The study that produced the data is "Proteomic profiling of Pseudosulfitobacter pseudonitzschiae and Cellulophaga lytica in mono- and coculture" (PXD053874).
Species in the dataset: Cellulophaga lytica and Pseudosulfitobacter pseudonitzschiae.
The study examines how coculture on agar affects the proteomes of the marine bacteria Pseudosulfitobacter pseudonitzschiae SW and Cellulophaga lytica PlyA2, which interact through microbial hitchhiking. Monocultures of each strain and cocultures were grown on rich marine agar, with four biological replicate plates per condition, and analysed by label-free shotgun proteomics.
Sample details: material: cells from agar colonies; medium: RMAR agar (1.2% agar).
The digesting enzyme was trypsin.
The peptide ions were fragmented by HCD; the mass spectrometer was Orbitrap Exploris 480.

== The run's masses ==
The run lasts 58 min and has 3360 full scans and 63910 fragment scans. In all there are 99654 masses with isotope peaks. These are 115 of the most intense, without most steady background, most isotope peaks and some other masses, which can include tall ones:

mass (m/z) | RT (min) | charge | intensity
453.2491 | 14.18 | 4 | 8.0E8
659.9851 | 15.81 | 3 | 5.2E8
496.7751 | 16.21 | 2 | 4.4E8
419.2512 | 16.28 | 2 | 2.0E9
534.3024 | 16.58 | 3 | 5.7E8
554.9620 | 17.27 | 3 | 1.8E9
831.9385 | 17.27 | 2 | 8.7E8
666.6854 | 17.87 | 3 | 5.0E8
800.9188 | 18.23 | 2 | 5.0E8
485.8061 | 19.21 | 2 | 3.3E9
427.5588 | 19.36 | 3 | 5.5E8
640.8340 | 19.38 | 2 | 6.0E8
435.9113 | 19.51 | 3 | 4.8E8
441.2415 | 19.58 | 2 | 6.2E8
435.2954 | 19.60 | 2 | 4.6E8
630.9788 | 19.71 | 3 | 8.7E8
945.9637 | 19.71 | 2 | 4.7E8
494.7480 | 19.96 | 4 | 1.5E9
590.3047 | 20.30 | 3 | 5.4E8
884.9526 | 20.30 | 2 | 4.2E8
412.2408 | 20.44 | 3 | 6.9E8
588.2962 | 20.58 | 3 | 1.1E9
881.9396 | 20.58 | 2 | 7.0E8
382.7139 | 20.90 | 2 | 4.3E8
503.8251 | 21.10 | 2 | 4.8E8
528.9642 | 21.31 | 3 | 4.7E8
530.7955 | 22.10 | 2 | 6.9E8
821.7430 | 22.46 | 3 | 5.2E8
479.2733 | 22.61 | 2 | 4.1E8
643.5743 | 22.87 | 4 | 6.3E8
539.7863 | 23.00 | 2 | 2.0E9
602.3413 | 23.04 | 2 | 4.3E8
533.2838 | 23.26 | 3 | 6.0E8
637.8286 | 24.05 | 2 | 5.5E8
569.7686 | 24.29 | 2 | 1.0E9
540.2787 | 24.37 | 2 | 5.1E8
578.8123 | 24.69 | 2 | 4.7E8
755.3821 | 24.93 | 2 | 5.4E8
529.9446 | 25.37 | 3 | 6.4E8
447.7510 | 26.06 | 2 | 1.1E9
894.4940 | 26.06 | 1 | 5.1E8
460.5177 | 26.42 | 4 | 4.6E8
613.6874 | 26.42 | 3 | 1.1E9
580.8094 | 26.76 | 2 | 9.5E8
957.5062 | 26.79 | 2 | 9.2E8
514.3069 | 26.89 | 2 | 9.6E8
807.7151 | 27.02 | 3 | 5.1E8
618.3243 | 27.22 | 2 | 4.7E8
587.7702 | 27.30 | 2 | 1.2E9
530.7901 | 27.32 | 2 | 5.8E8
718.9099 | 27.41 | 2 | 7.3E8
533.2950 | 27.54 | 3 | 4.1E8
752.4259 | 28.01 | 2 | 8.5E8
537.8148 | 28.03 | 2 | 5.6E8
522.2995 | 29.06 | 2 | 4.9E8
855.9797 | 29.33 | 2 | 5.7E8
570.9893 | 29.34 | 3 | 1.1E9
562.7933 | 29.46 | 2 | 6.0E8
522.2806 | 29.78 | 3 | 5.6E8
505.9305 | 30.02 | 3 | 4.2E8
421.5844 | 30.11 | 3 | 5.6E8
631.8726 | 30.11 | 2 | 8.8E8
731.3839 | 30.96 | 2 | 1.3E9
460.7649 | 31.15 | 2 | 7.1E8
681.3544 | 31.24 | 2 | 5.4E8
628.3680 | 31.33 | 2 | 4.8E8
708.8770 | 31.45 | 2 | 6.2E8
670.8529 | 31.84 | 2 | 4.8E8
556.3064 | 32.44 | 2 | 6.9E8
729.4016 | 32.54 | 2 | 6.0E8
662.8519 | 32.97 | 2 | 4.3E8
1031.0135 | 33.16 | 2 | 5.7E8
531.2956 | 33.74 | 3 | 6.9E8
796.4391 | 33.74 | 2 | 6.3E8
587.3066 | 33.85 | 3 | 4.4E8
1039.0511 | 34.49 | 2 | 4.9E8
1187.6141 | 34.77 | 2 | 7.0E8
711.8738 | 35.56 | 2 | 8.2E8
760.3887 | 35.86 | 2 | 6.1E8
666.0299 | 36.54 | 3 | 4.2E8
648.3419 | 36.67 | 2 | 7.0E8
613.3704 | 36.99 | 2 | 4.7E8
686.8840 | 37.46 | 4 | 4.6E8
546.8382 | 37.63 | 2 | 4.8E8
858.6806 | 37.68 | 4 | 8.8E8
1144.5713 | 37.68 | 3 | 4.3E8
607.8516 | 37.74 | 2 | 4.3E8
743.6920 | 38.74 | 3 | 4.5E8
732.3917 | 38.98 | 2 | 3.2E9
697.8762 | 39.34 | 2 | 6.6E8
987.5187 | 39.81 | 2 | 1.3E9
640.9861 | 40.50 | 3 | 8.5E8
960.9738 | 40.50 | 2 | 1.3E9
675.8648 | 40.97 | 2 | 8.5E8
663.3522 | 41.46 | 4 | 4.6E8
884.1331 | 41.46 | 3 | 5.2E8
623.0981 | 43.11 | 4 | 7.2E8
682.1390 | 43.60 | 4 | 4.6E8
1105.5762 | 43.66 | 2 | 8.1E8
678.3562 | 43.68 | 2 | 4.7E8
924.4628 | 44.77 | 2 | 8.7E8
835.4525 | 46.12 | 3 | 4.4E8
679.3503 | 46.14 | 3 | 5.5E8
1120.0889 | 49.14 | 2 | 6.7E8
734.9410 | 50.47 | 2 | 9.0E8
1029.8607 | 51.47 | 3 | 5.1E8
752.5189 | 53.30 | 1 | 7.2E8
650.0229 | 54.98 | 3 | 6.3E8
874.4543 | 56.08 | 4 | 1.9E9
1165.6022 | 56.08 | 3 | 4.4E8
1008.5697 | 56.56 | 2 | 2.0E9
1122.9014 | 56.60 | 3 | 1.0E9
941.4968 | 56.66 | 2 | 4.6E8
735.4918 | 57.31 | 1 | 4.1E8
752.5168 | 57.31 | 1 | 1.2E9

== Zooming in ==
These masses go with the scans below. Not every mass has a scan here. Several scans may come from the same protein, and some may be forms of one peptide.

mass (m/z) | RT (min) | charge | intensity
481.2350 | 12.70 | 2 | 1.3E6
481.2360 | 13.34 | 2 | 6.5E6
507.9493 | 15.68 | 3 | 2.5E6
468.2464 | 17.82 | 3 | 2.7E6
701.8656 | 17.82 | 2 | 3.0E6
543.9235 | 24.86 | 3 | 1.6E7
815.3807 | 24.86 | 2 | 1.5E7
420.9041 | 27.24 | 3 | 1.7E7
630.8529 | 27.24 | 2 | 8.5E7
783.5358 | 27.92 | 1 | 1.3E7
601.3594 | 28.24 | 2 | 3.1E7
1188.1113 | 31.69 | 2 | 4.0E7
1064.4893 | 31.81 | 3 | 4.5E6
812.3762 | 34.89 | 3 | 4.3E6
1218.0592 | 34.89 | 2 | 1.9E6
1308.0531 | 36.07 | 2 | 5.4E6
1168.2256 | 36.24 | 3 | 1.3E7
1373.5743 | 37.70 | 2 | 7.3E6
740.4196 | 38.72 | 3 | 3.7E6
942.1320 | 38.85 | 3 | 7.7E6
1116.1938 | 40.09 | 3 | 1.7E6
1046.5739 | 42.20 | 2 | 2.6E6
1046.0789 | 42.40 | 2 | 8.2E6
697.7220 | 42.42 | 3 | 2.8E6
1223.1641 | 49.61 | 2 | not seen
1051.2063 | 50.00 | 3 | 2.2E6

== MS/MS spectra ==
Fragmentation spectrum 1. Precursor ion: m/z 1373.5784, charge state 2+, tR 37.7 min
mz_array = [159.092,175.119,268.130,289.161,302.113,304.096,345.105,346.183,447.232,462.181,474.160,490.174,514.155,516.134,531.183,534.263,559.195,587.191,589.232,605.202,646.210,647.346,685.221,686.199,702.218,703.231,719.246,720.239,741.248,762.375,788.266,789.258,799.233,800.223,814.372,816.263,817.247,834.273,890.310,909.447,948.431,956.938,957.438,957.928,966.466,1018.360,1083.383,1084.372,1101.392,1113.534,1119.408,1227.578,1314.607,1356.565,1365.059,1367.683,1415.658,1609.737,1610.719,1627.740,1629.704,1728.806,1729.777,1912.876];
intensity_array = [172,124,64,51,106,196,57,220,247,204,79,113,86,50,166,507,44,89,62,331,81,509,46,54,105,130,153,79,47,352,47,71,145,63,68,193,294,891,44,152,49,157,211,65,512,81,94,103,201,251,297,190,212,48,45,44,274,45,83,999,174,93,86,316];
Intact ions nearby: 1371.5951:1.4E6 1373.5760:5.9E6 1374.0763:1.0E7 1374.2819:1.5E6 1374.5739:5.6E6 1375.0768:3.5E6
Putative IDs:
#1 MGDWDNDPSTPDTSNFGFDLSTGNR 99%
Protein: TonB-dependent receptor plug (Celly_2141, F0REY7)
Ion assignments: 159.09 imm(W); 175.12 y1; 289.16 y2; 302.11 int(DW); 304.10 b3; 345.11 int(DND); 346.18 y3; 447.23 y4; 462.18 a4; 474.16 int(GDWD); 490.17 b4; 531.18 int(DWDN); 534.26 y5; 587.19 b5-H2O; 605.20 b5; 647.35 y6; 702.22 b6-NH3; 719.25 b6; 762.38 y7; 814.37 y15^2+; 816.26 b7-H2O; 817.25 b7-NH3; 834.27 b7; 909.45 y8; 948.43 y18-NH3^2+; 956.94 y18^2+; 957.44 y18^2+ iso1; 966.47 y9; 1018.36 b9; 1101.39 b10-H2O; 1113.53 y10; 1119.41 b10; 1227.58 y11; 1314.61 y12; 1365.06 parent-NH3^2+; 1415.66 y13; 1609.74 y15-H2O; 1610.72 y15-NH3; 1627.74 y15; 1912.88 y18

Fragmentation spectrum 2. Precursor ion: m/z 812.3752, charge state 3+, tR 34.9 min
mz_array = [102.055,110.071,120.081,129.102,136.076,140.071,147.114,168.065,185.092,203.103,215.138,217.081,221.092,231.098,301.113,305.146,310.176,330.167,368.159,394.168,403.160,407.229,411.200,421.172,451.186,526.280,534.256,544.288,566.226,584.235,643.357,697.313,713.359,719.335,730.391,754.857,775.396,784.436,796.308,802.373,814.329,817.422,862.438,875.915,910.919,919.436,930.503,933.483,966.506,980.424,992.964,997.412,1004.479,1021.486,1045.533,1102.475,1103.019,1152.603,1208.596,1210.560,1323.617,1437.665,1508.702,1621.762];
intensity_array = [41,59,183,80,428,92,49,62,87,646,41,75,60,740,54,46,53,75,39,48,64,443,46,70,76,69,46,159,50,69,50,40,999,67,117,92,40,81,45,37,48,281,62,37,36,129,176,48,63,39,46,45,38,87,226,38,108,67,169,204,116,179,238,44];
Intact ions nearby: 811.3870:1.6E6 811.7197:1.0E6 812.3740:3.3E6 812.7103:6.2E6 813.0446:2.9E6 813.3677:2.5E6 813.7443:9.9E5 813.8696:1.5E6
Putative IDs:
#1 TEYGFSEIANDYDLSSVHPYK 99%
Protein: TonB-dependent receptor plug (Celly_2141, F0REY7)
Ion assignments: 102.06 imm(E); 110.07 imm(H); 120.08 imm(F); 129.10 y1-H2O; 136.08 imm(Y); 147.11 y1; 203.10 a2; 217.08 int(SE); 221.09 int(YG); 231.10 b2; 301.11 int(AND); 310.18 y2; 330.17 int(SEI); 368.16 int(YGF); 394.17 b3; 407.23 y3; 411.20 int(SSVH); 421.17 int(GFSE); 451.19 b4; 526.28 y4-H2O; 544.29 y4; 643.36 y5; 713.36 y6-NH3; 719.34 y12^2+; 730.39 y6; 754.86 y13^2+; 796.31 b7-H2O; 814.33 b7; 817.42 y7; 875.92 y15^2+; 910.92 y16-NH3^2+; 919.44 y16^2+; 930.50 y8; 980.42 b9-H2O; 992.96 y17^2+; 1021.49 y18^2+; 1045.53 y9; 1103.02 y19^2+; 1208.60 y10; 1323.62 y11; 1437.67 y12; 1508.70 y13; 1621.76 y14

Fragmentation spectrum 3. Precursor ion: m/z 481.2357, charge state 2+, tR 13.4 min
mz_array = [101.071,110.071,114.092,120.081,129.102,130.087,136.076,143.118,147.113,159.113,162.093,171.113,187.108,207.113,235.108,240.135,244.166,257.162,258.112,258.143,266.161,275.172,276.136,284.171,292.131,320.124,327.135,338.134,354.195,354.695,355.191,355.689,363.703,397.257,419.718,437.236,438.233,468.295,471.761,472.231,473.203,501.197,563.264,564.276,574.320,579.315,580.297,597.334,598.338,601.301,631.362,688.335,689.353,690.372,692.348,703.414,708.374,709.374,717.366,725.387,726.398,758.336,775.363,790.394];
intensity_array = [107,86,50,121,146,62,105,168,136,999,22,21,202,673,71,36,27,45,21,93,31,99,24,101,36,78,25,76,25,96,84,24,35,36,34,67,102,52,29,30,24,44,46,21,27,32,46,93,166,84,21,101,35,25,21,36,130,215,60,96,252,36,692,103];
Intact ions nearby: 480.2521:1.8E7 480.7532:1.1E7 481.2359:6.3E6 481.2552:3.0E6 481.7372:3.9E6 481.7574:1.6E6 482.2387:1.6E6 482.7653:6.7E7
Putative IDs:
#1 SVSSYYQK 99%
Protein: TonB-dependent receptor plug (Celly_2141, F0REY7)
Ion assignments: 101.07 imm(Q); 129.10 y1-H2O; 130.09 y1-NH3; 136.08 imm(Y); 147.11 y1; 159.11 a2; 187.11 b2; 257.16 y2-H2O; 258.14 y2-NH3; 275.17 y2; 292.13 int(YQ); 320.12 int(SSY-H2O); 327.14 int(YY); 338.13 int(SSY); 438.23 y3; 472.23 parent-H2O^2+; 501.20 int(SSYY); 601.30 y4; 688.34 y5; 758.34 y6-NH3; 775.36 y6

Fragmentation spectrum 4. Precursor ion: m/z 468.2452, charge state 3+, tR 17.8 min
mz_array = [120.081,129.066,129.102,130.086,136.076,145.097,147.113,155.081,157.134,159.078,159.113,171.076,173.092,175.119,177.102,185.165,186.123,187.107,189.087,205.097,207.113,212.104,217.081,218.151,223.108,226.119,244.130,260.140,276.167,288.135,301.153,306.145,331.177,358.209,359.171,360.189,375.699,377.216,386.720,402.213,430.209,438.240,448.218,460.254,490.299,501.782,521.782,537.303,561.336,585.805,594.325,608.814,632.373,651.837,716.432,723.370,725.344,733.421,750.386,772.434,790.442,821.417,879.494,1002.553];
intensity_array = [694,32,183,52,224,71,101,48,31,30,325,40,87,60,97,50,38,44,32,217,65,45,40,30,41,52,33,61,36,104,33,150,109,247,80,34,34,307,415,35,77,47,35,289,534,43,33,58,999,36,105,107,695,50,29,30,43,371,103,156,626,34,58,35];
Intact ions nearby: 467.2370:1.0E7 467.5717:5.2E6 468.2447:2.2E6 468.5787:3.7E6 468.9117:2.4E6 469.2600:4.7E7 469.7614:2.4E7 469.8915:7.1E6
Compared with scan 3, this peptide measures about 441.26 Da heavier. The peaks in common include scan 3's b2 and y1. Moved by the same mass: that scan's y2 to 716.43 (y6 here), y3 to 879.49 (y7 here).
Putative IDs:
#1 SVSSYYQKEIAK 90%
Protein: TonB-dependent receptor plug (Celly_2141, F0REY7)
Ion assignments: 129.10 y1-H2O; 130.09 y1-NH3; 136.08 imm(Y); 147.11 y1; 159.11 a2; 187.11 b2; 218.15 y2; 521.78 y8^2+; 608.81 y10^2+; 716.43 y6; 879.49 y7

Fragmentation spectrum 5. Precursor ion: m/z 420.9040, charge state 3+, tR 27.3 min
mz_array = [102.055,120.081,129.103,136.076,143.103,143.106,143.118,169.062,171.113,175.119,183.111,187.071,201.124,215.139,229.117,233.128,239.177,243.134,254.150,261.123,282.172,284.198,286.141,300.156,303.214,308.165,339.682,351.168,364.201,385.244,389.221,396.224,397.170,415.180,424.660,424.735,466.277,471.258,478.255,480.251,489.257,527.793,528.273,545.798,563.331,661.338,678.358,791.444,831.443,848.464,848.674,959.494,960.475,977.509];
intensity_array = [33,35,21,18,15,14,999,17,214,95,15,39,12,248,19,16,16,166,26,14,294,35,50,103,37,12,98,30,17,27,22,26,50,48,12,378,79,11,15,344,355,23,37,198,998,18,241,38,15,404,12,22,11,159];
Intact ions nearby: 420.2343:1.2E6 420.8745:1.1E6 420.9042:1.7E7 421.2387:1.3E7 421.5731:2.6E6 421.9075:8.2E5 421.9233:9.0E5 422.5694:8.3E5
Putative IDs:
#1 GIIEGLDPYKR 99%
Protein: TonB-dependent receptor plug (Celly_2141, F0REY7)
Ion assignments: 102.06 imm(E); 136.08 imm(Y); 143.12 a2; 169.06 int(EG-H2O); 171.11 b2; 175.12 y1; 187.07 int(EG); 201.12 int(LD-CO); 215.14 int(IE-CO); 229.12 int(LD); 233.13 int(PY-CO); 243.13 int(IE); 261.12 int(PY); 282.17 y4^2+; 284.20 b3; 286.14 int(GLD); 300.16 int(IEG); 303.21 y2; 339.68 y5^2+; 364.20 y9^3+; 389.22 int(PYK); 396.22 y6^2+; 415.18 int(EGLD); 424.74 y7^2+; 466.28 y3; 480.25 y8-H2O^2+; 489.26 y8^2+; 545.80 y9^2+; 563.33 y4; 661.34 y5-NH3; 678.36 y5; 791.44 y6; 831.44 y7-NH3; 848.46 y7; 959.49 y8-H2O; 960.48 y8-NH3; 977.51 y8

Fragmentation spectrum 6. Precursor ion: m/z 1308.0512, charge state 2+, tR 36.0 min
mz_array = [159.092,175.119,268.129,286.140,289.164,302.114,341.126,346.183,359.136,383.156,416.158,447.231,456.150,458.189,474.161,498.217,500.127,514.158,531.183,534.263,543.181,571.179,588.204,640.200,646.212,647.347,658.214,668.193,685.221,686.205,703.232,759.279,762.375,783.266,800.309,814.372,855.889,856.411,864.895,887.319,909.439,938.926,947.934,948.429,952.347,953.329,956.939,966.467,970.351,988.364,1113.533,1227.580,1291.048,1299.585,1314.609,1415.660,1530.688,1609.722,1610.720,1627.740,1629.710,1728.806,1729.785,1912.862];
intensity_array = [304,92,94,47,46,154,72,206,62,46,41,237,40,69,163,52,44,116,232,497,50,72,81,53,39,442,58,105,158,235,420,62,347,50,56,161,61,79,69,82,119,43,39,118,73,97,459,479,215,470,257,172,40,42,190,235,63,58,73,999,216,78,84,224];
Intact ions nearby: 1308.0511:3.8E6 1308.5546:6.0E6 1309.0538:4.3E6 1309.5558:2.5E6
Relative to scan 1, this peptide measures about 131.05 Da lighter. The peaks in common include that scan's y10, y11, y12, y13, y15, y15^2+, y18 and y18^2+. Shifted by that mass: scan 1's b6 to 588.20 (b5 here), b7 to 703.23 (b6 here), b9 to 887.32 (b8 here), b10 to 988.36 (b9 here).
Putative IDs:
#1 GDWDNDPSTPDTSNFGFDLSTGNR 99%
Protein: TonB-dependent receptor plug (Celly_2141, F0REY7)
Ion assignments: 159.09 imm(W); 175.12 y1; 268.13 int(PST-H2O); 286.14 int(PST); 289.16 y2; 302.11 int(DW); 341.13 b3-H2O; 346.18 y3; 359.14 b3; 416.16 int(WDN); 447.23 y4; 456.15 b4-H2O; 474.16 b4; 498.22 int(PSTPD); 531.18 int(DWDN); 534.26 y5; 571.18 b5-NH3; 588.20 b5; 647.35 y6; 685.22 b6-H2O; 686.21 b6-NH3; 703.23 b6; 762.38 y7; 783.27 b7-NH3; 814.37 y15^2+; 855.89 y16-H2O^2+; 864.90 y16^2+; 887.32 b8; 909.44 y8; 947.93 y18-H2O^2+; 948.43 y18-NH3^2+; 956.94 y18^2+; 966.47 y9; 970.35 b9-H2O; 988.36 b9; 1113.53 y10; 1227.58 y11; 1314.61 y12; 1415.66 y13; 1530.69 y14; 1609.72 y15-H2O; 1610.72 y15-NH3; 1627.74 y15; 1912.86 y18

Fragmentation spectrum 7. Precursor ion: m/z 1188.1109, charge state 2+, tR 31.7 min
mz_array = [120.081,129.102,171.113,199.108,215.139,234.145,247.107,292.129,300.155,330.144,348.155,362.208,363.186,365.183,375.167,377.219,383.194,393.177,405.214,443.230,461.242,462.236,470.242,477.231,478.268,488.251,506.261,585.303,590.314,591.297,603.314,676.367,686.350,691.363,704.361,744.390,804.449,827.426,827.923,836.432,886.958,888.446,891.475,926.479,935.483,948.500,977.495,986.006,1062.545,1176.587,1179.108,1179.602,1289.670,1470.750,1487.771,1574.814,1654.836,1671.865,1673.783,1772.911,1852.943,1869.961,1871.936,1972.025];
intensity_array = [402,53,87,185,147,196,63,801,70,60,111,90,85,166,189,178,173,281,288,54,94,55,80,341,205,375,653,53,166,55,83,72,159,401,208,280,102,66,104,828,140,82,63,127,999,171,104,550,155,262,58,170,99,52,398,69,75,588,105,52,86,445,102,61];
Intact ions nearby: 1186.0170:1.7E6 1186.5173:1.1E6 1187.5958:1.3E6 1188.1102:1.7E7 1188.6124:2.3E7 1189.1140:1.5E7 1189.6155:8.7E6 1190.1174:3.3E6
Putative IDs:
#1 SGFITPTPSPTLNNGSITLNESK 99%
Protein: TonB-dependent receptor plug (Celly_2141, F0REY7)
Ion assignments: 120.08 imm(F); 129.10 y1-H2O; 171.11 int(TP-CO); 199.11 int(TP); 215.14 int(IT); 234.15 y2; 292.13 b3; 300.16 int(TPT); 362.21 int(FIT); 363.19 y3; 377.22 a4; 383.19 int(PTPS); 405.21 b4; 477.23 y4; 478.27 a5; 488.25 b5-H2O; 506.26 b5; 585.30 b6-H2O; 590.31 y5; 603.31 b6; 676.37 a7; 686.35 b7-H2O; 691.36 y6; 704.36 b7; 744.39 y14^2+; 804.45 y7; 827.43 y16-H2O^2+; 827.92 y16-NH3^2+; 836.43 y16^2+; 886.96 y17^2+; 888.45 b9; 891.48 y8; 926.48 y18-H2O^2+; 935.48 y18^2+; 948.50 y9; 977.50 y19-NH3^2+; 986.01 y19^2+; 1062.55 y10; 1176.59 y11; 1179.11 parent-H2O^2+; 1179.60 parent-NH3^2+; 1289.67 y12; 1470.75 y14-NH3; 1487.77 y14; 1574.81 y15; 1654.84 y16-NH3; 1671.87 y16; 1772.91 y17; 1852.94 y18-NH3; 1869.96 y18

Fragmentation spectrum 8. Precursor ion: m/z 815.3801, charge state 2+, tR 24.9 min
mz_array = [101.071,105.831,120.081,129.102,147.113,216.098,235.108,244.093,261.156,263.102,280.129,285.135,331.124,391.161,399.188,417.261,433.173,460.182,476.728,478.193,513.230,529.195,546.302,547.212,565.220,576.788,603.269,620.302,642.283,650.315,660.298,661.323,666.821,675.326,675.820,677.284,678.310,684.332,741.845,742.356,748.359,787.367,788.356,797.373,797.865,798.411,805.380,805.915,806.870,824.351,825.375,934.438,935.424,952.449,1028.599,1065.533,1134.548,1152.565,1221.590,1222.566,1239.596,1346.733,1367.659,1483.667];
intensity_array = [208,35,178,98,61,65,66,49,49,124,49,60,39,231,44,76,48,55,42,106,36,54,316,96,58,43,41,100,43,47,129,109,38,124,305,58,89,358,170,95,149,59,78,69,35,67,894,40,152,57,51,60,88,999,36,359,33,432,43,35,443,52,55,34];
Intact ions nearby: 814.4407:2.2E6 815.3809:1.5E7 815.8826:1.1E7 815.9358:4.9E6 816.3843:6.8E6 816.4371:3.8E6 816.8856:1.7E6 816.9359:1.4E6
Putative IDs:
#1 FDQSSLFGSDERNK 99%
Protein: TonB-dependent receptor plug (Celly_2141, F0REY7)
Ion assignments: 101.07 imm(Q); 120.08 imm(F); 129.10 y1-H2O; 147.11 y1; 216.10 int(QS); 235.11 a2; 244.09 int(DQ); 261.16 y2; 263.10 b2; 331.12 int(DQS); 391.16 b3; 417.26 y3; 460.18 b4-H2O; 476.73 y8^2+; 478.19 b4; 546.30 y4; 547.21 b5-H2O; 565.22 b5; 576.79 y10^2+; 620.30 y11^2+; 650.32 a6; 660.30 b6-H2O; 661.32 y5; 675.33 y12-H2O^2+; 675.82 y12-NH3^2+; 678.31 b6; 684.33 y12^2+; 741.85 y13^2+; 748.36 y6; 787.37 y7-H2O; 788.36 y7-NH3; 805.38 y7; 806.87 parent-NH3^2+; 825.38 b7; 934.44 y8-H2O; 935.42 y8-NH3; 952.45 y8; 1065.53 y9; 1134.55 y10-H2O; 1152.57 y10; 1221.59 y11-H2O; 1222.57 y11-NH3; 1239.60 y11; 1367.66 y12

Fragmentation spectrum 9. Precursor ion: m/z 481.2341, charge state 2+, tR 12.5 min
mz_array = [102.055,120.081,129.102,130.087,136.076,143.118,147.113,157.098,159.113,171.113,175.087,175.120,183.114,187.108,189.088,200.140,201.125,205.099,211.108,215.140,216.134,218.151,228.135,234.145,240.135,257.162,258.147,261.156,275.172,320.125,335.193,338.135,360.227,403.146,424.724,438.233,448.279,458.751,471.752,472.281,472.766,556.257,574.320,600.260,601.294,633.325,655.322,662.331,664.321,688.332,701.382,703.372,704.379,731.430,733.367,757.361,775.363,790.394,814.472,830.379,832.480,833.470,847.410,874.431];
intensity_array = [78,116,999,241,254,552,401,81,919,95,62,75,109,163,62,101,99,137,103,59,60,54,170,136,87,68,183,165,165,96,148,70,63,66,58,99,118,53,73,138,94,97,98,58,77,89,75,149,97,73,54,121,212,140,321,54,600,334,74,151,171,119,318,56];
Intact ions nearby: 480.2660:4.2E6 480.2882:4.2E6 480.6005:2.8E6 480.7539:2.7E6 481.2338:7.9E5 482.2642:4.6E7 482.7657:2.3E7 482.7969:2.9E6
Same precursor as scan 3. The peaks in common include that scan's b2, y1, y2, y3, y4, y5 and y6.
Putative IDs:
#1 SVSSYYQK 99%
Protein: TonB-dependent receptor plug (Celly_2141, F0REY7)
Ion assignments: 129.10 y1-H2O; 130.09 y1-NH3; 136.08 imm(Y); 147.11 y1; 159.11 a2; 187.11 b2; 257.16 y2-H2O; 258.15 y2-NH3; 275.17 y2; 320.13 int(SSY-H2O); 338.14 int(SSY); 438.23 y3; 601.29 y4; 688.33 y5; 757.36 y6-H2O; 775.36 y6; 874.43 y7

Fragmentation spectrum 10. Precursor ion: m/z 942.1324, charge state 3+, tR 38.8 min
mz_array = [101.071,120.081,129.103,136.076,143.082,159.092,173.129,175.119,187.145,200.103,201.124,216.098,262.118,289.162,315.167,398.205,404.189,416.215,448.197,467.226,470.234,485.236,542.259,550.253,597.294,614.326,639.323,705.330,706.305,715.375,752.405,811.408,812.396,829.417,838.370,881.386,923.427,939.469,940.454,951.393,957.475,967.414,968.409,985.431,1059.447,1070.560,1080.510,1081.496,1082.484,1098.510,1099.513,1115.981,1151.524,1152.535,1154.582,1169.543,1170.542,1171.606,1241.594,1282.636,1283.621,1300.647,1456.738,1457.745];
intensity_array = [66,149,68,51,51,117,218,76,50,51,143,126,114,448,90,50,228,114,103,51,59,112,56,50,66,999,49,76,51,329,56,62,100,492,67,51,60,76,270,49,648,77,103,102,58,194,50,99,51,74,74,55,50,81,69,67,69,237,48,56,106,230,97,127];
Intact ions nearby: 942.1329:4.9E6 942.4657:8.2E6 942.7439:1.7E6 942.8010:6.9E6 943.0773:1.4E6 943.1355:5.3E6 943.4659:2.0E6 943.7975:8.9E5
Putative IDs:
#1 SLNTSGYDFIAAQGVETIQNTPIDNR 99%
Protein: TonB-dependent receptor plug (Celly_2141, F0REY7)
Ion assignments: 101.07 imm(Q); 120.08 imm(F); 136.08 imm(Y); 143.08 int(AA); 173.13 a2; 175.12 y1; 200.10 int(AQ); 201.12 b2; 216.10 int(NT); 289.16 y2; 315.17 b3; 398.21 b4-H2O; 404.19 y3; 416.22 b4; 470.23 y8-H2O^2+; 485.24 b5-H2O; 542.26 b6-H2O; 597.29 y5-NH3; 614.33 y5; 706.31 b7-NH3; 715.38 y6; 811.41 y7-H2O; 812.40 y7-NH3; 829.42 y7; 939.47 y8-H2O; 940.45 y8-NH3; 957.48 y8; 967.41 b9-H2O; 968.41 b9-NH3; 985.43 b9; 1070.56 y9; 1080.51 b10-H2O; 1098.51 b10; 1099.51 b10 iso1; 1154.58 y10-NH3; 1169.54 b11; 1170.54 b11 iso1; 1171.61 y10; 1282.64 y11-H2O; 1283.62 y11-NH3; 1300.65 y11; 1456.74 y13; 1457.75 y13 iso1

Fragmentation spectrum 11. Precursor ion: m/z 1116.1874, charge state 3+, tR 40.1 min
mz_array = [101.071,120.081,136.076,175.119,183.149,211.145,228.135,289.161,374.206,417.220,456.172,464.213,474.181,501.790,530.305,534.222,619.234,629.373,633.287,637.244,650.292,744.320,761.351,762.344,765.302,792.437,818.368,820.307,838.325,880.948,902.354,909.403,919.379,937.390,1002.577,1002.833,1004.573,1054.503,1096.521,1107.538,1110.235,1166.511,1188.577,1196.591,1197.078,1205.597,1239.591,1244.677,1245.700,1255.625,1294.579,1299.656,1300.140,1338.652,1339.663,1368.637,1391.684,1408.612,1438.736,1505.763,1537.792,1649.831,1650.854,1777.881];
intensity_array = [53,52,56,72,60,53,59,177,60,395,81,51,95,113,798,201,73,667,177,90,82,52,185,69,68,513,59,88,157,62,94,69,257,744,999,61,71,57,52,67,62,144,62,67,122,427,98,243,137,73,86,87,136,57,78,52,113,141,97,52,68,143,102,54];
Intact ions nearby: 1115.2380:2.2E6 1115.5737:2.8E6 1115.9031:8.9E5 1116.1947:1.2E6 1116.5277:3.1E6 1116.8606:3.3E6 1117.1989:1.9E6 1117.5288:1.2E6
Putative IDs:
#1 TADGEYSNVPSGYEVQGSNFQNPLYVLQNR 90%
Protein: TonB-dependent receptor plug (Celly_2141, F0REY7)
Ion assignments: 101.07 imm(Q); 120.08 imm(F); 136.08 imm(Y); 175.12 y1; 183.15 int(PL-CO); 211.15 int(PL); 228.14 int(VQ); 289.16 y2; 374.21 int(PLY); 417.22 y3; 456.17 b5-H2O; 464.21 int(YSNV); 474.18 b5; 501.79 y8^2+; 530.31 y4; 534.22 int(PSGYE); 619.23 b6-H2O; 629.37 y5; 633.29 int(PSGYEV); 637.24 b6; 792.44 y6; 820.31 b8-H2O; 838.33 b8; 880.95 y15-NH3^2+; 919.38 b9-H2O; 937.39 b9; 1002.58 y8; 1196.59 y21-H2O^2+; 1197.08 y21-NH3^2+; 1205.60 y21^2+; 1244.68 y10; 1649.83 y14; 1777.88 y15

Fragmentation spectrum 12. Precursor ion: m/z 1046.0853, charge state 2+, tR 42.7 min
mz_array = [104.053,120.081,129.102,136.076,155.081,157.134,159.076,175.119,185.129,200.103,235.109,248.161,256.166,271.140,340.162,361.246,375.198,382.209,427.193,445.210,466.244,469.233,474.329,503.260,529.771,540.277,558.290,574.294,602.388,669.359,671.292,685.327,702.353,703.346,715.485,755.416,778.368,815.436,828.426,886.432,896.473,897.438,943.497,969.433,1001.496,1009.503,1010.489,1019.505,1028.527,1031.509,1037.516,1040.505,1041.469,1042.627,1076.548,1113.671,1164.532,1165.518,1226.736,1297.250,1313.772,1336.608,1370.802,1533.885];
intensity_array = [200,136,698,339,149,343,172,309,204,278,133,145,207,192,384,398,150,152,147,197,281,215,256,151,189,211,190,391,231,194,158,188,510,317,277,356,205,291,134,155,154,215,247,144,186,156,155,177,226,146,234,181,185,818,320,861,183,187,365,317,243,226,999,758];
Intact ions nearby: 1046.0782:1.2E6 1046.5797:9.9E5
Putative IDs:
#1 GAAASSLYGSLAGNGVIQIITK 90%
Protein: TonB-dependent receptor plug (Celly_2141, F0REY7)
Ion assignments: 129.10 y1-H2O; 136.08 imm(Y); 157.13 int(LA-CO); 159.08 int(AS); 185.13 int(LA); 200.10 b3; 248.16 y2; 271.14 b4; 340.16 b5-H2O; 361.25 y3; 427.19 b6-H2O; 445.21 b6; 474.33 y4; 540.28 b7-H2O; 558.29 b7; 602.39 y5; 703.35 b8-H2O; 715.49 y6; 778.37 b9; 1031.51 b12-H2O; 1042.63 y10; 1113.67 y11; 1226.74 y12; 1313.77 y13; 1370.80 y14; 1533.89 y15

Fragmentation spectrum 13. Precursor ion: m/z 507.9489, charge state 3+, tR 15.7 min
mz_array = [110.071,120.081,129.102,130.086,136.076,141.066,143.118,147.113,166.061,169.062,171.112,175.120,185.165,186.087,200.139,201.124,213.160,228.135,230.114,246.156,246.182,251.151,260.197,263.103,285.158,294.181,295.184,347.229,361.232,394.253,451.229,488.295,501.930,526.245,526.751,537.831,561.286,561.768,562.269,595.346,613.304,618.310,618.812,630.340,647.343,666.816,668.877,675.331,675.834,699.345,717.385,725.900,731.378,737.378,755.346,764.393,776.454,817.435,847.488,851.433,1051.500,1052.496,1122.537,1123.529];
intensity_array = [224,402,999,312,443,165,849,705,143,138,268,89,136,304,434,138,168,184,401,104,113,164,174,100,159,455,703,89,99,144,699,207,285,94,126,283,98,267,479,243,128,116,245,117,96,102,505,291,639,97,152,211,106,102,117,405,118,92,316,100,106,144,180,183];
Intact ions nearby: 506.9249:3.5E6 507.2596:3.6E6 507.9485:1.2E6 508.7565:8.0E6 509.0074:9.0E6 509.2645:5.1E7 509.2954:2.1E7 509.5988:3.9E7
Putative IDs:
#1 ANFDVKASDKVTVK 99%
Protein: TonB-dependent receptor plug (Celly_2141, F0REY7)
Ion assignments: 120.08 imm(F); 129.10 y1-H2O; 130.09 y1-NH3; 147.11 y1; 169.06 b2-NH3; 186.09 b2; 246.18 y2; 347.23 y3; 488.30 y9^2+; 537.83 y10^2+; 595.35 y11^2+; 668.88 y12^2+; 717.39 y13-NH3^2+; 725.90 y13^2+; 776.45 y7; 847.49 y8

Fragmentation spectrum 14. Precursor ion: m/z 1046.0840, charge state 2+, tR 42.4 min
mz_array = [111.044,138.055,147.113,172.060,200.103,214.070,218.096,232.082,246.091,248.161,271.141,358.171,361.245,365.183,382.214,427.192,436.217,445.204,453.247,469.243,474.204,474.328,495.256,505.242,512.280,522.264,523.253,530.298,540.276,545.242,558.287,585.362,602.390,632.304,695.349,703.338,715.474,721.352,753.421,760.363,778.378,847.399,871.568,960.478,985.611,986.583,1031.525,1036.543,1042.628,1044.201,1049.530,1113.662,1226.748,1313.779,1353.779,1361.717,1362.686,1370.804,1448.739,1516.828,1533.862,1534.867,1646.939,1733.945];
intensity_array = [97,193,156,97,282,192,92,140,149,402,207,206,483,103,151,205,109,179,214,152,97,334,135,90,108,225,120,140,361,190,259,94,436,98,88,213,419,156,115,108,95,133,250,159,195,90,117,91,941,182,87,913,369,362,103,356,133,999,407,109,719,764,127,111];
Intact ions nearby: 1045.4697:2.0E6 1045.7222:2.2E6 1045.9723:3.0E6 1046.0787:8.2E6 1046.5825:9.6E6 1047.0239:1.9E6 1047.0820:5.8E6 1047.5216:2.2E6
Same precursor as scan 12 and at about the same time. Recurring here: that scan's y5, y6, y10, y11, y12, y13, y14 and y15.
Putative IDs:
#1 GAAASSLYGSLAGNGVIQIITK 99%
Protein: TonB-dependent receptor plug (Celly_2141, F0REY7)
Ion assignments: 147.11 y1; 200.10 b3; 248.16 y2; 271.14 b4; 358.17 b5; 361.25 y3; 427.19 b6-H2O; 445.20 b6; 474.33 y4; 540.28 b7-H2O; 558.29 b7; 585.36 y5-NH3; 602.39 y5; 703.34 b8-H2O; 715.47 y6; 721.35 b8; 760.36 b9-H2O; 778.38 b9; 847.40 b10-H2O; 871.57 y8; 960.48 b11-H2O; 985.61 y9; 1031.53 b12-H2O; 1042.63 y10; 1049.53 b12; 1113.66 y11; 1226.75 y12; 1313.78 y13; 1353.78 y14-NH3; 1370.80 y14; 1516.83 y15-NH3; 1533.86 y15; 1534.87 y15 iso1; 1646.94 y16
Apparently also in the isolation window: NMLDAVSPLDDLLGEHQPK [z=2] - 246.09 b2; 474.20 b4; 545.24 b5; 695.35 y6; 1036.54 y9; 1448.74 y13

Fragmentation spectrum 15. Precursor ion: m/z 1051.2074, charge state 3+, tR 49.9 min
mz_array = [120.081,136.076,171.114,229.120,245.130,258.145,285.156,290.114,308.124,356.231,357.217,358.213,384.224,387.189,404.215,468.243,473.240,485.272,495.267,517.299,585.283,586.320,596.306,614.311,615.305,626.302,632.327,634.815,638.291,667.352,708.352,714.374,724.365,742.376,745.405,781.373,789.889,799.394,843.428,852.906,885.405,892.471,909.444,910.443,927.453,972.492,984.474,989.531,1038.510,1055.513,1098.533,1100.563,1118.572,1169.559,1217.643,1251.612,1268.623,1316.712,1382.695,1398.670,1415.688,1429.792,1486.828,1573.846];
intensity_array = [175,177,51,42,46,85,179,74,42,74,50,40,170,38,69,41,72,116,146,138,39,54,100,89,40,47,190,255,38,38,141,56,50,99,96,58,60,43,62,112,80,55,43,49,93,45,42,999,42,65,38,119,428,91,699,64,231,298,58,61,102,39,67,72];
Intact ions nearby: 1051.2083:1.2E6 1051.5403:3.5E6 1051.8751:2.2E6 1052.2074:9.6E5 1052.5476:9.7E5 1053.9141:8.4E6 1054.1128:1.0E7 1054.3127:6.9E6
Putative IDs:
#1 GINVTEQGQGANVFYSGLVVEPFIDLQEK 99%
Protein: TonB-dependent receptor plug (Celly_2141, F0REY7)
Ion assignments: 120.08 imm(F); 136.08 imm(Y); 171.11 b2; 229.12 int(VE); 245.13 int(PF); 258.15 y2-H2O; 285.16 b3; 290.11 int(YSG-H2O); 308.12 int(YSG); 356.23 a4; 358.21 int(PFI); 384.22 b4; 387.19 y3-NH3; 404.22 y3; 468.24 b5-NH3; 473.24 int(VEPF); 485.27 b5; 495.27 y8^2+; 517.30 y4; 586.32 a6; 596.31 b6-H2O; 614.31 b6; 615.31 y5-NH3; 632.33 y5; 714.37 a7; 724.37 b7-H2O; 742.38 b7; 745.41 y6; 799.39 b8; 892.47 y7; 909.44 b9-H2O; 910.44 b9-H2O iso1; 927.45 b9; 984.47 b10; 989.53 y8; 1055.51 b11; 1100.56 y9-H2O; 1118.57 y9; 1169.56 b12; 1217.64 y10; 1268.62 b13; 1316.71 y11; 1398.67 b14-NH3; 1415.69 b14; 1429.79 y12; 1486.83 y13; 1573.85 y14

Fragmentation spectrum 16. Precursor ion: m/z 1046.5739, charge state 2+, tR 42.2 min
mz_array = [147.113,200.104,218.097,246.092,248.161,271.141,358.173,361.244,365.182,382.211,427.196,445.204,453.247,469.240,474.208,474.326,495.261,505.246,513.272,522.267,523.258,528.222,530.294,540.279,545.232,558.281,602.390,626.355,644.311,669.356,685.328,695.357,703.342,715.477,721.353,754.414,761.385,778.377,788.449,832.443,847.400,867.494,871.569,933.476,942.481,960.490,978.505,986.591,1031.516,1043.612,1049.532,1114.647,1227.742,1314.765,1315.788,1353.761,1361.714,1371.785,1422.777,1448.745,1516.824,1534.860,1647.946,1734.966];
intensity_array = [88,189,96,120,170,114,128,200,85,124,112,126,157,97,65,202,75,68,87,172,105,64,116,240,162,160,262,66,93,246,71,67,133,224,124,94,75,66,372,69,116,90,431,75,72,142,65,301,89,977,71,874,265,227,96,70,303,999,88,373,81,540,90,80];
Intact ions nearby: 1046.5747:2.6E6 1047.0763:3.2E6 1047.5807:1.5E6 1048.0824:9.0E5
Compared with scan 12, this peptide measures about 0.98 Da heavier. Recurring here: that scan's b6, b7, b9, y2, y3, y4, y5 and y6. Shifted by that mass: that scan's y10 to 1043.61, y11 to 1114.65, y13 to 1314.77, y14 to 1371.79, y15 to 1534.86.
Putative IDs:
#1 GAAASSLYGSLAGN(+0.98)GVIQIITK 99%
Protein: TonB-dependent receptor plug (Celly_2141, F0REY7)
Ion assignments: 147.11 y1; 200.10 b3; 248.16 y2; 271.14 b4; 358.17 b5; 361.24 y3; 427.20 b6-H2O; 445.20 b6; 474.33 y4; 530.29 a7; 540.28 b7-H2O; 558.28 b7; 602.39 y5; 703.34 b8-H2O; 715.48 y6; 721.35 b8; 778.38 b9; 847.40 b10-H2O; 871.57 y8; 960.49 b11-H2O; 978.51 b11; 986.59 y9; 1031.52 b12-H2O; 1043.61 y10; 1049.53 b12; 1114.65 y11; 1227.74 y12; 1314.77 y13; 1353.76 y14-H2O; 1371.79 y14; 1516.82 y15-H2O; 1534.86 y15; 1647.95 y16; 1734.97 y17

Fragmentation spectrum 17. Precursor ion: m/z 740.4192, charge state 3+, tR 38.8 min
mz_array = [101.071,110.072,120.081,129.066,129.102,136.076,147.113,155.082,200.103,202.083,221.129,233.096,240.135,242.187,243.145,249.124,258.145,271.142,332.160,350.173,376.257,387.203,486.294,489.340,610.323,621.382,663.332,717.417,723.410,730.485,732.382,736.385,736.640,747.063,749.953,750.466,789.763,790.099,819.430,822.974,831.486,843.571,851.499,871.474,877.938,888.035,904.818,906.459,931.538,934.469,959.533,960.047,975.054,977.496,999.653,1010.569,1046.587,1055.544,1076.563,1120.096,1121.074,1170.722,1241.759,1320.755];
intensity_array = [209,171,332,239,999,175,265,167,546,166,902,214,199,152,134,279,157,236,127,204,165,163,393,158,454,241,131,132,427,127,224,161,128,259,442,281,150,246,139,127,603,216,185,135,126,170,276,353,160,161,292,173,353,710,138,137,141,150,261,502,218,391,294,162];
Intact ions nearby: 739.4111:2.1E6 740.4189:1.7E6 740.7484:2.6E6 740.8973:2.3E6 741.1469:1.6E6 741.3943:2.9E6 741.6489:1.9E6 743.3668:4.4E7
Compared with scan 12, this peptide measures about 128.08 Da heavier. Recurring here: that scan's b3 and b4. Moved by the same mass: scan 12's y5 to 730.49 (y6 here), y6 to 843.57 (y7 here), y10 to 1170.72 (y11 here), y11 to 1241.76 (y12 here).
Putative IDs:
#1 GAAASSLYGSLAGNGVIQIITKK 99%
Protein: TonB-dependent receptor plug (Celly_2141, F0REY7)
Ion assignments: 101.07 a2; 129.07 b2; 129.10 y1-H2O; 136.08 imm(Y); 147.11 y1; 200.10 b3; 240.14 int(GSL-H2O); 243.15 a4; 258.15 int(GSL); 271.14 b4; 376.26 y3; 489.34 y4; 621.38 y12^2+; 730.49 y6; 749.95 y15^2+; 822.97 y16-NH3^2+; 831.49 y16^2+; 843.57 y7; 888.04 y17^2+; 931.54 y18^2+; 975.05 y19^2+; 999.65 y9; 1010.57 y20^2+; 1170.72 y11; 1241.76 y12
Apparently also in the isolation window: TFTMIKPDGVENGHIGGILEKITSAGFK [z=4] - 249.12 b2; 350.17 b3; 610.32 y6; 723.41 y7; 851.50 y8; 934.47 b8; 1320.76 y13

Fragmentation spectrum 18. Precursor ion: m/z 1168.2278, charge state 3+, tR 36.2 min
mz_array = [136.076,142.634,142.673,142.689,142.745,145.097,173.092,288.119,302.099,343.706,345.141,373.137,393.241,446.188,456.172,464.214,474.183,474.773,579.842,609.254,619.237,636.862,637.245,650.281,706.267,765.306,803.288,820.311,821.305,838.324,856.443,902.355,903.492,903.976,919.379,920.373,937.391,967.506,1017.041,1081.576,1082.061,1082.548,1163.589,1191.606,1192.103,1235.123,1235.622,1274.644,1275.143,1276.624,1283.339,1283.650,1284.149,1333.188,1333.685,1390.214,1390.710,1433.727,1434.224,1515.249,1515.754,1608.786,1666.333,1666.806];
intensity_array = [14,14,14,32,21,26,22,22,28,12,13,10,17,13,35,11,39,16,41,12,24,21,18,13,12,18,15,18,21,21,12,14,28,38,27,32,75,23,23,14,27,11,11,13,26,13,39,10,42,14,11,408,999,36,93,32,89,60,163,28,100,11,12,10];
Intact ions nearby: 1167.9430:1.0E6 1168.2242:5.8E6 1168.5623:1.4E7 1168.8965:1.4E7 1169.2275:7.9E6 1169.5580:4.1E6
Relative to scan 11, this peptide measures about 156.12 Da heavier. Shared peaks include scan 11's b5, b6, b8 and b9. Moved by the same mass, divided by the ion's charge: that scan's y8^2+ to 579.84 (y9^2+ here), y21^2+ to 1283.65 (y22^2+ here).
Putative IDs:
#1 TADGEYSNVPSGYEVQGSNFQNPLYVLQNRR 99%
Protein: TonB-dependent receptor plug (Celly_2141, F0REY7)
Ion assignments: 136.08 imm(Y); 145.10 a2; 173.09 b2; 288.12 b3; 302.10 int(DGE); 343.71 y5^2+; 345.14 b4; 373.14 int(ADGE); 393.24 y6^2+; 446.19 a5; 456.17 b5-H2O; 464.21 int(YSNV); 474.18 b5; 474.77 y7^2+; 579.84 y9^2+; 609.25 a6; 619.24 b6-H2O; 636.86 y10^2+; 637.25 b6; 706.27 b7-H2O; 820.31 b8-H2O; 821.31 b8-NH3; 838.32 b8; 919.38 b9-H2O; 920.37 b9-NH3; 937.39 b9; 967.51 y16^2+; 1017.04 y17^2+; 1191.61 y20^2+; 1192.10 y20^2+ iso1; 1235.12 y21^2+; 1274.64 y22-H2O^2+; 1275.14 y22-NH3^2+; 1283.65 y22^2+; 1284.15 y22^2+ iso1; 1333.19 y23^2+; 1333.69 y23^2+ iso1; 1390.21 y24^2+; 1390.71 y24^2+ iso1; 1433.73 y25^2+; 1434.22 y25^2+ iso1; 1515.25 y26^2+

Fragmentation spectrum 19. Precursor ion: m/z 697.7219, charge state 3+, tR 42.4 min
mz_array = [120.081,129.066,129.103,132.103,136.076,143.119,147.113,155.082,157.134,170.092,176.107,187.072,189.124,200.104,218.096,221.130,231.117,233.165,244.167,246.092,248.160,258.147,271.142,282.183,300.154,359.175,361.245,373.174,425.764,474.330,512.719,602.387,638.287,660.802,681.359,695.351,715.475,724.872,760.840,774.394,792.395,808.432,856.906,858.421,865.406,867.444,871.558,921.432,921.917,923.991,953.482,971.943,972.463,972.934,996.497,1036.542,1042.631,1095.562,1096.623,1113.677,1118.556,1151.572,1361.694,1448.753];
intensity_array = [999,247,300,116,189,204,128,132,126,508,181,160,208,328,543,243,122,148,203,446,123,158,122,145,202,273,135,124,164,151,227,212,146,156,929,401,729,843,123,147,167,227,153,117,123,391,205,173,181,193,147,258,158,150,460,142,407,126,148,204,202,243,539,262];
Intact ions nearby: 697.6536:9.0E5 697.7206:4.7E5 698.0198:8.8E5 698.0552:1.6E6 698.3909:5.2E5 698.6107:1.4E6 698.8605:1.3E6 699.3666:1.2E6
The same neutral mass as scan 14, at another charge and at about the same time. Shared peaks include that scan's y2, y3, y4, y5, y6, y8, y10 and y11.
Putative IDs:
#1 GAAASSLYGSLAGNGVIQIITK 99%
Protein: TonB-dependent receptor plug (Celly_2141, F0REY7)
Ion assignments: 129.07 b2; 129.10 y1-H2O; 136.08 imm(Y); 147.11 y1; 200.10 b3; 248.16 y2; 258.15 int(GSL); 271.14 b4; 361.25 y3; 474.33 y4; 602.39 y5; 715.48 y6; 865.41 b10; 871.56 y8; 1042.63 y10; 1113.68 y11
Apparently also in the isolation window: NMLDAVSPLDDLLGEHQPK [z=3] - 244.17 y2; 246.09 b2; 359.18 b3; 695.35 y6; 808.43 y7; 1036.54 y9; 1151.57 y10

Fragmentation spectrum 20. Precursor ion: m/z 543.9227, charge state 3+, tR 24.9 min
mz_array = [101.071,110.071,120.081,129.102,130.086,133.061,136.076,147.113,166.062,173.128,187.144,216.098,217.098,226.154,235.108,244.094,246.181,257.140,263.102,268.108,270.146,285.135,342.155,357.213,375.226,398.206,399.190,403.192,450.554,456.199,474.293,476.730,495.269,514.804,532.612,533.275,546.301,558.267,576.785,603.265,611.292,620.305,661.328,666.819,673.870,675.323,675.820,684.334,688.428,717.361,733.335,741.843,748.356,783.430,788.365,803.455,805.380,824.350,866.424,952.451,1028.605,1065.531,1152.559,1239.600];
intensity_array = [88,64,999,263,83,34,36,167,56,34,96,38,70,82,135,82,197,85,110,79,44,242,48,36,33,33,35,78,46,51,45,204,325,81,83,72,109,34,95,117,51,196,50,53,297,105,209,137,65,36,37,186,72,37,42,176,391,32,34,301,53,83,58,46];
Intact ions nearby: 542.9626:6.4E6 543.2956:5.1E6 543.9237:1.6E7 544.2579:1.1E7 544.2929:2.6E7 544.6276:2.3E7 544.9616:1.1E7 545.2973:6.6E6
The same neutral mass as scan 8, in a different charge state and at about the same time. Recurring here: that scan's y8^2+, y9, y10, y10^2+, y11, y11^2+, y12^2+ and y13^2+.
Putative IDs:
#1 FDQSSLFGSDERNK 99%
Protein: TonB-dependent receptor plug (Celly_2141, F0REY7)
Ion assignments: 101.07 imm(Q); 120.08 imm(F); 129.10 y1-H2O; 130.09 y1-NH3; 147.11 y1; 216.10 int(QS); 235.11 a2; 244.09 int(DQ); 263.10 b2; 403.19 y7^2+; 476.73 y8^2+; 533.28 y9^2+; 546.30 y4; 576.79 y10^2+; 611.29 y11-H2O^2+; 620.31 y11^2+; 661.33 y5; 675.32 y12-H2O^2+; 675.82 y12-NH3^2+; 684.33 y12^2+; 741.84 y13^2+; 748.36 y6; 788.37 y7-NH3; 805.38 y7; 952.45 y8; 1065.53 y9; 1152.56 y10; 1239.60 y11
Apparently also in the isolation window: FHGFNPKDTIVEVK [z=3] - 246.18 y2; 285.14 b2; 342.16 b3; 375.23 y3; 474.29 y4; 603.27 b5; 688.43 y6; 803.46 y7; 1028.61 y9

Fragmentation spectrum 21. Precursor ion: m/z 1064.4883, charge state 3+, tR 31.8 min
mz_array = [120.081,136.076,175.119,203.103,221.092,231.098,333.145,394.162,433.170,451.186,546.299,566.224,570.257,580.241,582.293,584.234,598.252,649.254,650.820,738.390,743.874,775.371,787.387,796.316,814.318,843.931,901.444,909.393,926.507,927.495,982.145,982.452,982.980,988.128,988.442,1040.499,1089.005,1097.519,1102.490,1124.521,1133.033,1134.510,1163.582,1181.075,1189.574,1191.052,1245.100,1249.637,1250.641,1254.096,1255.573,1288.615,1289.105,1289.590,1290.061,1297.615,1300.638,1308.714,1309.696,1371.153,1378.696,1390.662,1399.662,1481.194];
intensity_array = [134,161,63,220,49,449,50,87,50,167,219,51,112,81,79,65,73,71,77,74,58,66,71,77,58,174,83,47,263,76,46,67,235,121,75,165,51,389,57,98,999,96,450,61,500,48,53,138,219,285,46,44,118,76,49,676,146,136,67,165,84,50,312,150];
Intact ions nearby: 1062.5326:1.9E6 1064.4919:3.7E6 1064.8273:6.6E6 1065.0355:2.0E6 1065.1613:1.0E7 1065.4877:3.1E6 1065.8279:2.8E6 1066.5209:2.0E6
Relative to scan 2, this peptide measures about 756.34 Da heavier. Shared peaks include scan 2's b2, b3, b4 and b7. Shifted by that mass, divided by the ion's charge: scan 2's y3 to 1163.58 (y10 here), y4 to 1300.64 (y11 here), y12^2+ to 1097.52 (y19^2+ here), y13^2+ to 1133.03 (y20^2+ here), y15^2+ to 1254.10 (y22^2+ here).
Putative IDs:
#1 TEYGFSEIANDYDLSSVHPYKNDSQGVR 99%
Protein: TonB-dependent receptor plug (Celly_2141, F0REY7)
Ion assignments: 120.08 imm(F); 136.08 imm(Y); 175.12 y1; 203.10 a2; 221.09 int(YG); 231.10 b2; 394.16 b3; 433.17 b4-H2O; 451.19 b4; 546.30 y5; 570.26 a5; 580.24 b5-H2O; 582.29 y10^2+; 598.25 b5; 650.82 y11^2+; 743.87 y13^2+; 775.37 y7; 787.39 y14^2+; 796.32 b7-H2O; 814.32 b7; 843.93 y15^2+; 901.44 y16^2+; 909.39 b8-H2O; 982.98 y17^2+; 1040.50 y18^2+; 1089.01 y19-NH3^2+; 1097.52 y19^2+; 1124.52 y20-NH3^2+; 1133.03 y20^2+; 1163.58 y10; 1181.08 y21-NH3^2+; 1189.57 y21^2+; 1245.10 y22-H2O^2+; 1254.10 y22^2+; 1288.62 y23-H2O^2+; 1289.11 y23-NH3^2+; 1297.62 y23^2+; 1300.64 y11; 1371.15 y24^2+; 1390.66 y25-H2O^2+; 1399.66 y25^2+; 1481.19 y26^2+

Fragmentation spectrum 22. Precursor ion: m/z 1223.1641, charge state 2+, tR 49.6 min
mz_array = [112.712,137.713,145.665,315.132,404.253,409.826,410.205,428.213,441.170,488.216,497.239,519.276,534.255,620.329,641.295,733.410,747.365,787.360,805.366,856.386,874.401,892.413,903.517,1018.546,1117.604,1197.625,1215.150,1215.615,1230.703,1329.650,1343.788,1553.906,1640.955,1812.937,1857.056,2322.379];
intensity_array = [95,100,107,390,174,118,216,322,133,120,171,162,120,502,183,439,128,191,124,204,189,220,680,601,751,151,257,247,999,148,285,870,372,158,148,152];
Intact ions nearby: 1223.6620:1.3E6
Putative IDs:
#1 GSTSISGSQSPLIIVDGIITDGSLK 90%
Protein: TonB-dependent receptor plug (Celly_2141, F0REY7)
Ion assignments: 315.13 b4-H2O; 404.25 y4; 428.21 b5-H2O; 519.28 y5; 620.33 y6; 733.41 y7; 787.36 b9-H2O; 805.37 b9; 874.40 b10-H2O; 892.41 b10; 903.52 y9; 1018.55 y10; 1117.60 y11; 1197.63 b13-H2O; 1215.62 b13; 1230.70 y12; 1343.79 y13; 1553.91 y15; 1640.96 y16

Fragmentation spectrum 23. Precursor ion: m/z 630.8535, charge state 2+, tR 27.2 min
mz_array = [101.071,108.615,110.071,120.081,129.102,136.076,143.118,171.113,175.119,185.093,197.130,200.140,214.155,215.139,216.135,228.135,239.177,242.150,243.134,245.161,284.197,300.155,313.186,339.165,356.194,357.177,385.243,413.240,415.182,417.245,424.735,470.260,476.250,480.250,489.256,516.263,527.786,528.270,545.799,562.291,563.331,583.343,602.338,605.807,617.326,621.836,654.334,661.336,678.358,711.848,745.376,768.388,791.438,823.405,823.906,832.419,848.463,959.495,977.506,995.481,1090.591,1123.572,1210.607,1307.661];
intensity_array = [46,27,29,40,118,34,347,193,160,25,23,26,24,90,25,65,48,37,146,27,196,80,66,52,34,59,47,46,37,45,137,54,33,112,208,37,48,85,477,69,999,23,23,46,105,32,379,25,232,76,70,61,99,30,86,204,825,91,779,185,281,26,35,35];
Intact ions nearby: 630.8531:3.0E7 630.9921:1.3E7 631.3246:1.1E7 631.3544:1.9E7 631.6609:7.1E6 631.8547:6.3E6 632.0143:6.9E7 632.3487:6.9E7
The same neutral mass as scan 5, in a different charge state and at about the same time. Shared peaks include scan 5's y4, y5, y6, y7, y7^2+, y8, y8^2+ and y9^2+.
Putative IDs:
#1 GIIEGLDPYKR 99%
Protein: TonB-dependent receptor plug (Celly_2141, F0REY7)
Ion assignments: 136.08 imm(Y); 143.12 a2; 171.11 b2; 175.12 y1; 215.14 int(IE-CO); 243.13 int(IE); 284.20 b3; 300.16 int(IEG); 385.24 a4; 413.24 b4; 415.18 int(EGLD); 424.74 y7^2+; 470.26 b5; 480.25 y8-H2O^2+; 489.26 y8^2+; 545.80 y9^2+; 563.33 y4; 583.34 b6; 602.34 y10^2+; 661.34 y5-NH3; 678.36 y5; 791.44 y6; 848.46 y7; 959.50 y8-H2O; 977.51 y8; 1090.59 y9
Apparently also in the isolation window: GGIQLDPSKYSQAELER [z=3] - 228.14 b3; 356.19 b4; 417.25 y3; 617.33 y5; 768.39 b8; 832.42 y7; 995.48 y8; 1123.57 y9; 1210.61 y10; 1307.66 y11

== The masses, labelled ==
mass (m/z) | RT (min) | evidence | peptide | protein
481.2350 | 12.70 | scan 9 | SVSSYYQK | TonB-dependent receptor plug (F0REY7)
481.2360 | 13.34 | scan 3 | SVSSYYQK | TonB-dependent receptor plug (F0REY7)
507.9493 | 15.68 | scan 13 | ANFDVKASDKVTVK | TonB-dependent receptor plug (F0REY7)
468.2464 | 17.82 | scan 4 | SVSSYYQKEIAK | TonB-dependent receptor plug (F0REY7)
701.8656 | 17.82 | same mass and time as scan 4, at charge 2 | SVSSYYQKEIAK | TonB-dependent receptor plug (F0REY7)
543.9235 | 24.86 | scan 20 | FDQSSLFGSDERNK | TonB-dependent receptor plug (F0REY7)
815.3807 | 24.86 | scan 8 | FDQSSLFGSDERNK | TonB-dependent receptor plug (F0REY7)
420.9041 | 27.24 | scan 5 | GIIEGLDPYKR | TonB-dependent receptor plug (F0REY7)
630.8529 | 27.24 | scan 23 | GIIEGLDPYKR | TonB-dependent receptor plug (F0REY7)
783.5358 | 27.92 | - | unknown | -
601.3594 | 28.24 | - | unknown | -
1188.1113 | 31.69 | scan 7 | SGFITPTPSPTLNNGSITLNESK | TonB-dependent receptor plug (F0REY7)
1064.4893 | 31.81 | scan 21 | TEYGFSEIANDYDLSSVHPYKNDSQGVR | TonB-dependent receptor plug (F0REY7)
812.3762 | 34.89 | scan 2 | TEYGFSEIANDYDLSSVHPYK | TonB-dependent receptor plug (F0REY7)
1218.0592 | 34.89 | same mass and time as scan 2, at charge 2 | TEYGFSEIANDYDLSSVHPYK | TonB-dependent receptor plug (F0REY7)
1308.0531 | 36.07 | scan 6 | GDWDNDPSTPDTSNFGFDLSTGNR | TonB-dependent receptor plug (F0REY7)
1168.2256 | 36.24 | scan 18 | TADGEYSNVPSGYEVQGSNFQNPLYVLQNRR | TonB-dependent receptor plug (F0REY7)
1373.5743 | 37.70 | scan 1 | MGDWDNDPSTPDTSNFGFDLSTGNR | TonB-dependent receptor plug (F0REY7)
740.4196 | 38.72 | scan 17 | GAAASSLYGSLAGNGVIQIITKK | TonB-dependent receptor plug (F0REY7)
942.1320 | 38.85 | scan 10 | SLNTSGYDFIAAQGVETIQNTPIDNR | TonB-dependent receptor plug (F0REY7)
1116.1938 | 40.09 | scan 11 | TADGEYSNVPSGYEVQGSNFQNPLYVLQNR | TonB-dependent receptor plug (F0REY7)
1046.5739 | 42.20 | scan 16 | GAAASSLYGSLAGN(+0.98)GVIQIITK | TonB-dependent receptor plug (F0REY7)
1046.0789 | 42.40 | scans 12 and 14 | GAAASSLYGSLAGNGVIQIITK | TonB-dependent receptor plug (F0REY7)
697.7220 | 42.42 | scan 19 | GAAASSLYGSLAGNGVIQIITK | TonB-dependent receptor plug (F0REY7)
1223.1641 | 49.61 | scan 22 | GSTSISGSQSPLIIVDGIITDGSLK | TonB-dependent receptor plug (F0REY7)
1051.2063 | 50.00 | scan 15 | GINVTEQGQGANVFYSGLVVEPFIDLQEK | TonB-dependent receptor plug (F0REY7)

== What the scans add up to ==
- Scans 1, 2, 3, 4, 5, 6, 7, 8, 9, 10, 11, 12, 13, 14, 15, 16, 17, 18, 19, 20, 21, 22 and 23: 17 peptides of TonB-dependent receptor plug (Celly_2141, F0REY7). These scans cover residues 169-193, 208-230, 241-293, 349-359, 364-377, 387-446, 489-511, 548-585 and 607-620 of its 1033 residues.